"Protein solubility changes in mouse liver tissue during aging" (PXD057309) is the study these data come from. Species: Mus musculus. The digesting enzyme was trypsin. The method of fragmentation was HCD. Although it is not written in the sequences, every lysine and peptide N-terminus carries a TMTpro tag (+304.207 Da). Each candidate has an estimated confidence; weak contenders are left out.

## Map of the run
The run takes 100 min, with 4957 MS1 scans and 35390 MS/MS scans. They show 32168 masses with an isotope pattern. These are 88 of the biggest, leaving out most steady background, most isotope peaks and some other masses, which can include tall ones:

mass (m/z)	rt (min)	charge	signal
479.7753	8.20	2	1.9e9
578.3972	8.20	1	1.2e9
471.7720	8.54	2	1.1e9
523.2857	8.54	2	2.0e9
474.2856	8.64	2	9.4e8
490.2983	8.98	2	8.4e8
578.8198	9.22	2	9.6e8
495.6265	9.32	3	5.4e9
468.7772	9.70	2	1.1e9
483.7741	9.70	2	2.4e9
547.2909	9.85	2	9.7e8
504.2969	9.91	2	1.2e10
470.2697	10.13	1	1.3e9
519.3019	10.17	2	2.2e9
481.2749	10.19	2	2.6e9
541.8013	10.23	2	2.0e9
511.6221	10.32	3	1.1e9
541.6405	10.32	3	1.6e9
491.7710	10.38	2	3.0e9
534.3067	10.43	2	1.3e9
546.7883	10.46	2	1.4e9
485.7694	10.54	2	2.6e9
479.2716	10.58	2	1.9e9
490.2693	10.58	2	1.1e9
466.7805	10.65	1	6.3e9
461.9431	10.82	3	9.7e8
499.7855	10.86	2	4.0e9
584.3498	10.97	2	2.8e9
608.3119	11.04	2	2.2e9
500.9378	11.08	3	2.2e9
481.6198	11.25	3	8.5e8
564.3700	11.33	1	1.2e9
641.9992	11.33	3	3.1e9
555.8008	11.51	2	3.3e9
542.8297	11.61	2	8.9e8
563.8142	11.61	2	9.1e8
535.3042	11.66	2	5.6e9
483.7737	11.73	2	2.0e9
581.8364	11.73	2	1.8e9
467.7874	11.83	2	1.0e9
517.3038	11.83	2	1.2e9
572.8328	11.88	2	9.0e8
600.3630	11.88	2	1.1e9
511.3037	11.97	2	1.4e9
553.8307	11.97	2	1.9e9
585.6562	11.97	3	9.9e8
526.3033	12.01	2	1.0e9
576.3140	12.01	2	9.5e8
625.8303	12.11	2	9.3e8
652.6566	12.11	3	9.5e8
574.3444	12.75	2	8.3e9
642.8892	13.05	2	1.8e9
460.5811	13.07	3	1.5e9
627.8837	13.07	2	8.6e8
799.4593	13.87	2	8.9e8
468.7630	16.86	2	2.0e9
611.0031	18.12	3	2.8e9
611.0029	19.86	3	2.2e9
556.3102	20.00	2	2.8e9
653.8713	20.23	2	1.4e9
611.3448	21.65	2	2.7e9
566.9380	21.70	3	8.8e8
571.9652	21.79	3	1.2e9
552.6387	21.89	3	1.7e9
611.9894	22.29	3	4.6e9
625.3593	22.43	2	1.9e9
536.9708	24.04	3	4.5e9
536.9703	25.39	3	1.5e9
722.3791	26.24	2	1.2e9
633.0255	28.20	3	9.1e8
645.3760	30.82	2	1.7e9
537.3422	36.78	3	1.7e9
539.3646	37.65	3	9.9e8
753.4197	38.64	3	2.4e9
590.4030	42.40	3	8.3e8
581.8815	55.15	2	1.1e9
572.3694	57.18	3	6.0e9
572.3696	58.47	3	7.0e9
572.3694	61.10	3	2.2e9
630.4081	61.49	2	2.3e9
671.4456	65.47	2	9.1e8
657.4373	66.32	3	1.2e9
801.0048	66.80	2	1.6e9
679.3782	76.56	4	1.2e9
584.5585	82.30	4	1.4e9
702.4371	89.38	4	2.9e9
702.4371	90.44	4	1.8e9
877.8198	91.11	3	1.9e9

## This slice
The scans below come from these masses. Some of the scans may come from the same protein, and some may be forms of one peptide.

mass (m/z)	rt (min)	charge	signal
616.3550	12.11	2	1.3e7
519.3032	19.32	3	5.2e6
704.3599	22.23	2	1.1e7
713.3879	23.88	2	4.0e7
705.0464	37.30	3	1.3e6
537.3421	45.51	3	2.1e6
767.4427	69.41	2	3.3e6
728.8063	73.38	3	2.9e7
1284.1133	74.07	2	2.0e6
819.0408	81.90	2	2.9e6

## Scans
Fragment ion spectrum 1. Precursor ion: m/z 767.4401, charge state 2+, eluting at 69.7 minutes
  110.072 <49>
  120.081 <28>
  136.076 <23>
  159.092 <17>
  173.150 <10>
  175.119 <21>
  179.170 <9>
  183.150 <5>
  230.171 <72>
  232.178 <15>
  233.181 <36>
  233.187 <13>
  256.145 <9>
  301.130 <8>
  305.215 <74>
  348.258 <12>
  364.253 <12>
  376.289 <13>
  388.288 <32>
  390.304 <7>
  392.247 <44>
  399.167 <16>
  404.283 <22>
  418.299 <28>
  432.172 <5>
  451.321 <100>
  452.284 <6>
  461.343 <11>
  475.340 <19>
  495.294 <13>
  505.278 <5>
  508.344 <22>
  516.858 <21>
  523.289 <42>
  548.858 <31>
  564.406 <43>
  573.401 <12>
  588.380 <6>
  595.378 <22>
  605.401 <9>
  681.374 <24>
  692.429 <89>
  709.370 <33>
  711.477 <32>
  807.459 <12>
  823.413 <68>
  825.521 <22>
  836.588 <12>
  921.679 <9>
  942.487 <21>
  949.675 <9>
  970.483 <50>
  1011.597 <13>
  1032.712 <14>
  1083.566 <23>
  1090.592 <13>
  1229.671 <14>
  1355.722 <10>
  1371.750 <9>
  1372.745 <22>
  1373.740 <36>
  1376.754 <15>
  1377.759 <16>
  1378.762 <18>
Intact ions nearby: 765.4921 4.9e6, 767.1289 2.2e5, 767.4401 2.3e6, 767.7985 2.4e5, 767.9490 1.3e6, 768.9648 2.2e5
Candidate: SMWNFLK
Match confidence: probable
Protein: Peroxisomal biogenesis factor 3 (Pex3, Q9QXY9)
Peak assignments:
  451.321 y1
  564.406 y2
  711.477 y3
  825.521 y4
  1011.597 y5
  392.247 b1
  523.289 b2
  709.370 b3
  823.413 b4
  970.483 b5
  1083.566 b6
  505.278 b2-H2O
  364.253 a1
  495.294 a2
  681.374 a3
  942.487 a5
  432.172 internal MWN
  120.081 imm. F
  159.092 imm. W
  305.215 intact tag

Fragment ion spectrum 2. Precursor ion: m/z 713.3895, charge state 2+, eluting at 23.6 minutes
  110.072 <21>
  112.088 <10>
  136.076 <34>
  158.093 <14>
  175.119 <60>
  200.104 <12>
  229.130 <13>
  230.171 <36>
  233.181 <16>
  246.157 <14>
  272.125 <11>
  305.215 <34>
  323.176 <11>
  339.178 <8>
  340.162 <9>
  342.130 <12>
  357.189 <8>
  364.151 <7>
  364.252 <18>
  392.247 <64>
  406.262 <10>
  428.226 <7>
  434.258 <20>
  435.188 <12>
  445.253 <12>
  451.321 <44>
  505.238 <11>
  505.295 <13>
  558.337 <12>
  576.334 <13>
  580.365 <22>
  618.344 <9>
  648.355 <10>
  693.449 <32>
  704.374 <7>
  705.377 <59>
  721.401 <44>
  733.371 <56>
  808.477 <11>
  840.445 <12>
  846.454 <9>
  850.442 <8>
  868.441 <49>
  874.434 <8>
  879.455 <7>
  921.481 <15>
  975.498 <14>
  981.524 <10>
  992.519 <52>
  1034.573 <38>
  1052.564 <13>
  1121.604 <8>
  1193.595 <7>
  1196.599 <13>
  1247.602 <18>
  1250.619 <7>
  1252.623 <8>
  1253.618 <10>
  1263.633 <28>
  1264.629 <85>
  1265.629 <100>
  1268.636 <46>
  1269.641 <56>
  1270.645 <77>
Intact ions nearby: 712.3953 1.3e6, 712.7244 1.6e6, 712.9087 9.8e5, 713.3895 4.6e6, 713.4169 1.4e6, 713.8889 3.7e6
Candidate: EAAEYIAQAR
Match confidence: confident
Protein: Peroxisomal biogenesis factor 3 (Pex3, Q9QXY9)
Peak assignments:
  175.119 y1
  246.157 y2
  445.253 y4
  558.337 y5
  721.401 y6
  850.442 y7
  921.481 y8
  992.519 y9
  434.258 b1
  505.295 b2
  576.334 b3
  705.377 b4
  868.441 b5
  981.524 b6
  1052.564 b7
  158.093 y1-NH3
  229.130 y2-NH3
  357.189 y3-NH3
  428.226 y4-NH3
  975.498 y9-NH3
  406.262 a1
  840.445 a5
  272.125 internal AAE
  364.151 internal AEY
  435.188 internal AAEY
  112.088 imm. R-NH3
  136.076 imm. Y
  305.215 intact tag
Likely also present: SPEDLEK (2+, m/z 713.41): y1 451.321, y2 580.365, b3 618.344, y3 693.449, b4 733.371, y4 808.477, b5 846.454, y6 1034.573

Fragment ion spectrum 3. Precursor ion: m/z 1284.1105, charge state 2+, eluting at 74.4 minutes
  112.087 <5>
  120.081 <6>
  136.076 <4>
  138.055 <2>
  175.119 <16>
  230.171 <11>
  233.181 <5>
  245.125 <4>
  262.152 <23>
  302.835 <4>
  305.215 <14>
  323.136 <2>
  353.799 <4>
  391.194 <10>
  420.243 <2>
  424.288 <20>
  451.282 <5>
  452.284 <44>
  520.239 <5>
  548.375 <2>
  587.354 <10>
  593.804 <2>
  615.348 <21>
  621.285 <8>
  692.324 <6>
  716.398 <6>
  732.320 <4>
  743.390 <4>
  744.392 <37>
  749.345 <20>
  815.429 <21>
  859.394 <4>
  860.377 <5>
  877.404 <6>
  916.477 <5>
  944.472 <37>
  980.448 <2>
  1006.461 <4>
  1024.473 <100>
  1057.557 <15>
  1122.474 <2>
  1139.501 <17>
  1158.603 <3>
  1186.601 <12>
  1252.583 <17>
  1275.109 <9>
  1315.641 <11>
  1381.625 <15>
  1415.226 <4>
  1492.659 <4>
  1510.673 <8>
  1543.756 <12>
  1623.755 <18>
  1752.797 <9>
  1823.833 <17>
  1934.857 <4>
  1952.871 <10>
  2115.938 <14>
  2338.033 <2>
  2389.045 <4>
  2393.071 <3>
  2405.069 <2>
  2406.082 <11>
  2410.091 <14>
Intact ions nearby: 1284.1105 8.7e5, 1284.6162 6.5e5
Candidate: FYEAELEELDFQGATEESR
Match confidence: confident
Protein: Serpin B6 (Serpinb6, Q60854)
Peak assignments:
  175.119 y1
  262.152 y2
  391.194 y3
  520.239 y4
  621.285 y5
  692.324 y6
  749.345 y7
  877.404 y8
  1024.473 y9
  1139.501 y10
  1252.583 y11
  1381.625 y12
  1510.673 y13
  1623.755 y14
  1752.797 y15
  1823.833 y16
  1952.871 y17
  2115.938 y18
  452.284 b1
  615.348 b2
  744.392 b3
  815.429 b4
  944.472 b5
  1057.557 b6
  1186.601 b7
  1315.641 b8
  1543.756 b10
  245.125 y2-NH3
  732.320 y7-NH3
  859.394 y8-H2O
  860.377 y8-NH3
  1006.461 y9-H2O
  1122.474 y10-NH3
  1492.659 y13-H2O
  1934.857 y17-H2O
  424.288 a1
  587.354 a2
  716.398 a3
  916.477 a5
  1158.603 a7
  1275.109 prec-H2O^2
  112.087 imm. R-NH3
  120.081 imm. F
  136.076 imm. Y
  305.215 intact tag

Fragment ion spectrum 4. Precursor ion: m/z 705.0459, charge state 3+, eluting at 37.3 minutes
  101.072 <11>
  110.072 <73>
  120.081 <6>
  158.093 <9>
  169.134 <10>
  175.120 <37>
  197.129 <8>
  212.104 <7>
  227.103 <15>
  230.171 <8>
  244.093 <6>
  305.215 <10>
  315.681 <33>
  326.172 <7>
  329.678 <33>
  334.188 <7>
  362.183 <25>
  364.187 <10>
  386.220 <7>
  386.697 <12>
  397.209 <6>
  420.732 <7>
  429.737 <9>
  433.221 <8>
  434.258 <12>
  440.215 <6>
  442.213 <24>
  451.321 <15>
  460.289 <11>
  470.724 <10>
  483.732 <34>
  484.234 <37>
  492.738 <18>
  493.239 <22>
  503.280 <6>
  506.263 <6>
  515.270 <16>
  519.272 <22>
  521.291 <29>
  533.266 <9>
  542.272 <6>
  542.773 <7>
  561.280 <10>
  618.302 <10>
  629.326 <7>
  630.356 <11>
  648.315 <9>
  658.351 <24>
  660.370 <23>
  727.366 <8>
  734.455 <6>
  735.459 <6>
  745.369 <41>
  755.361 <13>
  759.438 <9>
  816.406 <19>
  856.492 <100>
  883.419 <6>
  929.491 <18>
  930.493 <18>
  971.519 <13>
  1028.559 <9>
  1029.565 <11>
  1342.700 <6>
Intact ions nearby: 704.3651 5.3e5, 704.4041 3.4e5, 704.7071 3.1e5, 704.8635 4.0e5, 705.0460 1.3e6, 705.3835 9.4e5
Candidate: ESHLSNGLDPVAETAIR
Match confidence: confident
Protein: Phospholipid transfer protein C2CD2L (C2cd2l, Q80X80)
Peak assignments:
  175.120 y1
  460.289 y4
  660.370 y6
  759.438 y7
  856.492 y8
  971.519 y9
  1342.700 y13
  434.258 b1
  521.291 b2
  658.351 b3
  329.678 b3^2
  386.220 b4^2
  429.737 b5^2
  515.270 b7^2
  629.326 b9^2
  158.093 y1-NH3
  503.280 b2-H2O
  420.732 b5-H2O^2
  506.263 b7-H2O^2
  630.356 a3
  169.134 internal PV-CO
  197.129 internal PV
  326.172 internal LDP
  397.209 internal PVAE
  110.072 imm. H
  305.215 intact tag

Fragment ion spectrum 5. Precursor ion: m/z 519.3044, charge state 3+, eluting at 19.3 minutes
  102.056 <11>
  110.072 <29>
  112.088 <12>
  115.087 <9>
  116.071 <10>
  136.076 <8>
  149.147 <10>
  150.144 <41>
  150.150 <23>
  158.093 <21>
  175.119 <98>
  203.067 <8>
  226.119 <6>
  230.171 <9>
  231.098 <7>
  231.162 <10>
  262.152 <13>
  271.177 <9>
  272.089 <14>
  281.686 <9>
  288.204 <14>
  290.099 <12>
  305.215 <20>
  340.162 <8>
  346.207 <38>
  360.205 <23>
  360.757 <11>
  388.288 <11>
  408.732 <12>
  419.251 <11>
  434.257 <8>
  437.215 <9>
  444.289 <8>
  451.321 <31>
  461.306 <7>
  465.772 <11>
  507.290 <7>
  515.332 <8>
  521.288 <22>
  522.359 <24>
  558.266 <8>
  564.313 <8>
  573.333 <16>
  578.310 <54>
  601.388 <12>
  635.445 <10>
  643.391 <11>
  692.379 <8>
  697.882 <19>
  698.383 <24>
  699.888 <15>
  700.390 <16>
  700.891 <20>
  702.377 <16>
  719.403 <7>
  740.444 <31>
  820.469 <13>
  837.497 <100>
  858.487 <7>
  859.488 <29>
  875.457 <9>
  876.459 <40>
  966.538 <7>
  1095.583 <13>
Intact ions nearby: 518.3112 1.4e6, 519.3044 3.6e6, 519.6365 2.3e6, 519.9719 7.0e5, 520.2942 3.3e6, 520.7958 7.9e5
Candidate: REEPPQNLLR
Match confidence: confident
Protein: Protein-L-isoaspartate O-methyltransferase domain-containing protein 1 (Pcmtd1, P59913)
Peak assignments:
  175.119 y1
  288.204 y2
  515.332 y4
  643.391 y5
  740.444 y6
  837.497 y7
  419.251 y7^2
  966.538 y8
  1095.583 y9
  231.162 b1^2
  719.403 b3
  360.205 b3^2
  408.732 b4^2
  521.288 b6^2
  578.310 b7^2
  158.093 y1-NH3
  271.177 y2-NH3
  820.469 y7-NH3
  573.333 b2-NH3
  702.377 b3-NH3
  226.119 internal PQ
  340.162 internal PQN
  437.215 internal PPQN
  102.056 imm. E
  112.088 imm. R-NH3
  305.215 intact tag

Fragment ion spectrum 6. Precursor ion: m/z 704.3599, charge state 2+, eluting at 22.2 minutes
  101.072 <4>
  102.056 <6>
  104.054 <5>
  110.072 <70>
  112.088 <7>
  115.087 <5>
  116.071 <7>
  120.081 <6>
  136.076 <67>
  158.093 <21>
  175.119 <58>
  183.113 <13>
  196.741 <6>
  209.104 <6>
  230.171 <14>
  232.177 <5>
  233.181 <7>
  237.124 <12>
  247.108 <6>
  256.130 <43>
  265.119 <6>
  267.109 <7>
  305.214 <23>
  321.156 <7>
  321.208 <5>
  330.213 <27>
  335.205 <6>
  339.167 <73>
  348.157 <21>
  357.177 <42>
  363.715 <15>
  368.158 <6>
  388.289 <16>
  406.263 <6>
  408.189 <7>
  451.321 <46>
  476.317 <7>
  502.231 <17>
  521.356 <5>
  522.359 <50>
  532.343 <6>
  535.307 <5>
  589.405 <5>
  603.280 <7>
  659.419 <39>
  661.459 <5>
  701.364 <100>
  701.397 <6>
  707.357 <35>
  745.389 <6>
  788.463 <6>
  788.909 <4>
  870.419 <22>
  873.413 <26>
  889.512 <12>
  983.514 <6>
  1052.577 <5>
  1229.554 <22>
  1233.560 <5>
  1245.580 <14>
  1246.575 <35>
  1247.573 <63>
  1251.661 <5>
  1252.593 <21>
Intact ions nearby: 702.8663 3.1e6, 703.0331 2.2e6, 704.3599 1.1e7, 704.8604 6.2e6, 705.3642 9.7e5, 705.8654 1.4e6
Candidate: TEGDYLSYR
Match confidence: confident
Protein: Erbin (Erbin, Q80TH2)
Peak assignments:
  175.119 y1
  701.364 y5
  873.413 y7
  406.263 b1
  535.307 b2
  707.357 b4
  870.419 b5
  158.093 y1-NH3
  321.156 y2-NH3
  408.189 y3-NH3
  102.056 imm. E
  112.088 imm. R-NH3
  136.076 imm. Y
  305.214 intact tag

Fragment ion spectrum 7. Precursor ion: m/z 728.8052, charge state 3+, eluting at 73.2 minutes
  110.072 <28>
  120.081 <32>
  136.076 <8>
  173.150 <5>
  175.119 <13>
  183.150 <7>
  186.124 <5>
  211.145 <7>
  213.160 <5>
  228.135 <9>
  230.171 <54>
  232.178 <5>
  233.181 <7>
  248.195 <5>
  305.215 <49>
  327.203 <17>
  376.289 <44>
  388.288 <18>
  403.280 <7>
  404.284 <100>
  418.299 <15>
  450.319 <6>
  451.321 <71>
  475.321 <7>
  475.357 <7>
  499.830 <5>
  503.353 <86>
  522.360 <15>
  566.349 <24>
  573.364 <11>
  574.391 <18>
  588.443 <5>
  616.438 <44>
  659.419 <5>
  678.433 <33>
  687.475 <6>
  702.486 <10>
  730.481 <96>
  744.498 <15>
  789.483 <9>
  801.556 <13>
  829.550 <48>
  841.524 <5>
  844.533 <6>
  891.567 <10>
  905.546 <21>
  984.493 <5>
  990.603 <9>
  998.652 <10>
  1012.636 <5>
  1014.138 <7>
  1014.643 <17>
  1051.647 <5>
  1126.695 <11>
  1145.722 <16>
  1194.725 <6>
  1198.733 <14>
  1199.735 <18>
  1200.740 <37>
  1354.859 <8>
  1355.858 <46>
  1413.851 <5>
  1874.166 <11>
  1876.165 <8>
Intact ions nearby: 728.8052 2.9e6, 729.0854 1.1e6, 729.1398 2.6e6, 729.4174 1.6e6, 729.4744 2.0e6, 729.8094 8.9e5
Candidate: VVINVPIFKDK
Match confidence: confident
Protein: Glutamate--cysteine ligase catalytic subunit (Gclc, P97494)
Peak assignments:
  451.321 y1
  566.349 y2
  998.652 y3
  499.830 y3^2
  1145.722 y4
  573.364 y4^2
  1355.858 y6
  678.433 y6^2
  841.524 y9^2
  404.284 b1
  503.353 b2
  616.438 b3
  730.481 b4
  829.550 b5
  376.289 a1
  475.357 a2
  588.443 a3
  702.486 a4
  801.556 a5
  183.150 internal PI-CO
  211.145 internal PI
  213.160 internal VI
  228.135 internal IN
  327.203 internal VIN
  905.546 internal PIFKD
  120.081 imm. F
  305.215 intact tag

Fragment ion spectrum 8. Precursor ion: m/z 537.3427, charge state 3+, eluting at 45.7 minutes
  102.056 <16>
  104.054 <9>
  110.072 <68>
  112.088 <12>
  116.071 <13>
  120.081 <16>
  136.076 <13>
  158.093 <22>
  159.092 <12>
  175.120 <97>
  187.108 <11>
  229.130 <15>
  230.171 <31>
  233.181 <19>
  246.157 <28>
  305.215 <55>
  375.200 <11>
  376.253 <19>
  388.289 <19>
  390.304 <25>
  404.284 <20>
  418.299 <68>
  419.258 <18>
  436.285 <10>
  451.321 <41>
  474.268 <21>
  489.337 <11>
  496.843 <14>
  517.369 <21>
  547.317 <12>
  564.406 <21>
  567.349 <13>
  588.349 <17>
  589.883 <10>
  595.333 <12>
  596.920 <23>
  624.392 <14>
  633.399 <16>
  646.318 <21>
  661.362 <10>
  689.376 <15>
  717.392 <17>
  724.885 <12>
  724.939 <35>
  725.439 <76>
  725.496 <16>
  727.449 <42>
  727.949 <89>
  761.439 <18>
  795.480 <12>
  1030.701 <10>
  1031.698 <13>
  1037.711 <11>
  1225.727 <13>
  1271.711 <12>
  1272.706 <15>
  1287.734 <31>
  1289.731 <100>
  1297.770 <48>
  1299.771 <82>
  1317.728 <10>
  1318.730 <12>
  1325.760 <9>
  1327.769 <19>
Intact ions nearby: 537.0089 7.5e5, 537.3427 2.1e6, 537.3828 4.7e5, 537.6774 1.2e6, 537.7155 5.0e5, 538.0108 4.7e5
Candidate: ALKAWSVAR
Match confidence: confident
Protein: Albumin (ALB, P02769, Bos taurus), a common contaminant
Peak assignments:
  175.120 y1
  246.157 y2
  689.376 y6
  376.253 b1
  489.337 b2
  496.843 b4^2
  589.883 b5^2
  633.399 b6^2
  158.093 y1-NH3
  229.130 y2-NH3
  624.392 b6-H2O^2
  112.088 imm. R-NH3
  159.092 imm. W
  305.215 intact tag

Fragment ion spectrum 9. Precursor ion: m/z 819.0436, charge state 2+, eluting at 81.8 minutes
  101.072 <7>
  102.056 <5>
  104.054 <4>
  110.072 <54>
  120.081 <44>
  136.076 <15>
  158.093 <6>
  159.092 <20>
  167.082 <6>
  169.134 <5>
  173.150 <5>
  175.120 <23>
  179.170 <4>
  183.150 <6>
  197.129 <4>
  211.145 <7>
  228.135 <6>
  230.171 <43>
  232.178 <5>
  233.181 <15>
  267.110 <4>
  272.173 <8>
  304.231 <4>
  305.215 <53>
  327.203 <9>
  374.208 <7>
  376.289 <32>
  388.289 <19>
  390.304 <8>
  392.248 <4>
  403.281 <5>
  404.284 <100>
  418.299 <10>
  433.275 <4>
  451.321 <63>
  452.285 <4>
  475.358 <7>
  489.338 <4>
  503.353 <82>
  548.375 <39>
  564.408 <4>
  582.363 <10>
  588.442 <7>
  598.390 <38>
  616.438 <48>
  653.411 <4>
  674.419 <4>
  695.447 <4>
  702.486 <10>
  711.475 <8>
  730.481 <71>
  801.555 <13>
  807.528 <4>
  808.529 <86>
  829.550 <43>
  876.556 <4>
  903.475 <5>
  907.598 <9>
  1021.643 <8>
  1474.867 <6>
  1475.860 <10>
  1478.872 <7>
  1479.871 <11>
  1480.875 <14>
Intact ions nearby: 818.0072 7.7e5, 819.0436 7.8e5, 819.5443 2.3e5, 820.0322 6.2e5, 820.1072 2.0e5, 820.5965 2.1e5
Relative to scan 7, this peptide measures about 547.32 Da lighter. The peaks in common include scan 7's b1, b2, b3, b4, b5 and y1. Moved by the same mass: that scan's y4 to 598.390 (y2 here), y6 to 808.529 (y4 here).
Candidate: VVINVPIFK
Match confidence: confident
Protein: Glutamate--cysteine ligase catalytic subunit (Gclc, P97494)
Peak assignments:
  451.321 y1
  598.390 y2
  711.475 y3
  808.529 y4
  907.598 y5
  1021.643 y6
  404.284 b1
  503.353 b2
  616.438 b3
  730.481 b4
  829.550 b5
  376.289 a1
  475.358 a2
  588.442 a3
  702.486 a4
  801.555 a5
  169.134 internal VP-CO
  183.150 internal PI-CO
  197.129 internal VP
  211.145 internal PI
  228.135 internal IN
  327.203 internal VIN
  120.081 imm. F
  305.215 intact tag

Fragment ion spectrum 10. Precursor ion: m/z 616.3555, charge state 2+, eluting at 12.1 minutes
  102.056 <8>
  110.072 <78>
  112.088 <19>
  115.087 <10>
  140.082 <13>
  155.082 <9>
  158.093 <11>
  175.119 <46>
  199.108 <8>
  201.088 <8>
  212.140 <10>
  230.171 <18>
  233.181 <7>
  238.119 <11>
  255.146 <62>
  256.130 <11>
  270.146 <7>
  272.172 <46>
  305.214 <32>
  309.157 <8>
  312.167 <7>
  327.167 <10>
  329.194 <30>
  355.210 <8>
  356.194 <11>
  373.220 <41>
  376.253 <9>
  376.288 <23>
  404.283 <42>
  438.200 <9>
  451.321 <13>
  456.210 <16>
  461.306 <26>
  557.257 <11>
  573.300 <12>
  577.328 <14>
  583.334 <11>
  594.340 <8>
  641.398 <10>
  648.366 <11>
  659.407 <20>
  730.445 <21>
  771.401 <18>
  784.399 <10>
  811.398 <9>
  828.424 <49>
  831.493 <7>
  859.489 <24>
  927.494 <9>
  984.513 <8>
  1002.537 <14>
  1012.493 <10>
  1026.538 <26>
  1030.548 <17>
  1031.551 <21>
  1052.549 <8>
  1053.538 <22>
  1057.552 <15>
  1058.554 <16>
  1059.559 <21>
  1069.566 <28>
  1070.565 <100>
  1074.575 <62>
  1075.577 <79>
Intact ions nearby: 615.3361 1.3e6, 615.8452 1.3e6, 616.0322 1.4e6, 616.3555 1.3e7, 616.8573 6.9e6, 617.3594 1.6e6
Candidate: VGPTAETPR
Match confidence: confident
Protein: Coagulation factor X (F10, O88947)
Peak assignments:
  175.119 y1
  272.172 y2
  373.220 y3
  573.300 y5
  771.401 y7
  828.424 y8
  404.283 b1
  461.306 b2
  659.407 b4
  730.445 b5
  859.489 b6
  158.093 y1-NH3
  255.146 y2-NH3
  355.210 y3-H2O
  356.194 y3-NH3
  811.398 y8-NH3
  641.398 b4-H2O
  376.288 a1
  831.493 a6
  238.119 internal GPT-H2O
  256.130 internal GPT
  270.146 internal PTA
  327.167 internal GPTA
  102.056 imm. E
  112.088 imm. R-NH3
  305.214 intact tag

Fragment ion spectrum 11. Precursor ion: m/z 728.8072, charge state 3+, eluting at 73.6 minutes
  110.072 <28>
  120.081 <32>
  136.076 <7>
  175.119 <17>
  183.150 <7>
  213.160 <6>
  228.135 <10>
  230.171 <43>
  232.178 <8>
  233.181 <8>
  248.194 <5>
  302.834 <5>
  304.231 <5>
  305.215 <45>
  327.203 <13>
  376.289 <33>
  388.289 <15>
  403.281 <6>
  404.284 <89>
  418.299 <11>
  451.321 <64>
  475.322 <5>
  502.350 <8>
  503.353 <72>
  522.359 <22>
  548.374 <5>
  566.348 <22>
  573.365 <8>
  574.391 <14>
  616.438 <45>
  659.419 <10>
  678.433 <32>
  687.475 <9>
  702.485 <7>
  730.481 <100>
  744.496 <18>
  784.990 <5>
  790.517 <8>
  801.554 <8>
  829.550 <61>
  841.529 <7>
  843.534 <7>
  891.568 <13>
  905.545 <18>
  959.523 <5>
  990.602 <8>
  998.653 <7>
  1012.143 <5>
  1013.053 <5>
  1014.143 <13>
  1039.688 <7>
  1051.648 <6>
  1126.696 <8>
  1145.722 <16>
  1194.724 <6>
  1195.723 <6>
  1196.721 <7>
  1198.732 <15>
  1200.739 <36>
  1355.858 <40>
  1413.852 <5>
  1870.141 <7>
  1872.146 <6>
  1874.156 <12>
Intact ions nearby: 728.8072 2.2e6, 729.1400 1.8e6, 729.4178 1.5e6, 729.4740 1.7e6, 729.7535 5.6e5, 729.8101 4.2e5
Same precursor as scan 7 and at about the same time. The peaks in common include scan 7's y1, y2, y3, y4, y4^2, y6, y6^2 and y9^2.
Candidate: VVINVPIFKDK
Match confidence: confident
Protein: Glutamate--cysteine ligase catalytic subunit (Gclc, P97494)
Peak assignments:
  451.321 y1
  566.348 y2
  998.653 y3
  1145.722 y4
  573.365 y4^2
  1355.858 y6
  678.433 y6^2
  784.990 y8^2
  841.529 y9^2
  404.284 b1
  503.353 b2
  616.438 b3
  730.481 b4
  829.550 b5
  1039.688 b7
  376.289 a1
  702.485 a4
  801.554 a5
  213.160 internal VI
  228.135 internal IN
  327.203 internal VIN
  790.517 internal PIFK
  905.545 internal PIFKD
  120.081 imm. F
  305.215 intact tag

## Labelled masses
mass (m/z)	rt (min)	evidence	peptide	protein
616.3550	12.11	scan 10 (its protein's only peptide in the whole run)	VGPTAETPR	F10 (rests on one peptide)
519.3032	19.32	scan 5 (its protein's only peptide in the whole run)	REEPPQNLLR	Pcmtd1 (rests on one peptide)
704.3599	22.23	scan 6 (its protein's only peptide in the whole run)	TEGDYLSYR	Erbin (rests on one peptide)
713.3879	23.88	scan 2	EAAEYIAQAR	Pex3
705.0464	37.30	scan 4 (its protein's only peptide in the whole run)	ESHLSNGLDPVAETAIR	C2cd2l (rests on one peptide)
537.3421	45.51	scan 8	ALKAWSVAR	ALB of Bos taurus, a contaminant
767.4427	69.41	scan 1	SMWNFLK	Pex3
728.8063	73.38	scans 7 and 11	VVINVPIFKDK	Gclc
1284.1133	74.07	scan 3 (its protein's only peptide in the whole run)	FYEAELEELDFQGATEESR	Serpinb6 (rests on one peptide)
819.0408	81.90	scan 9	VVINVPIFK	Gclc

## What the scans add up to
- Scans 1 and 2: 2 peptides of Peroxisomal biogenesis factor 3 (Pex3, Q9QXY9). These scans cover residues 4-10 and 44-53 of its 372 residues.
- Scans 7, 9 and 11: 2 peptides of Glutamate--cysteine ligase catalytic subunit (Gclc, P97494). These scans cover residues 201-211 of its 637 residues.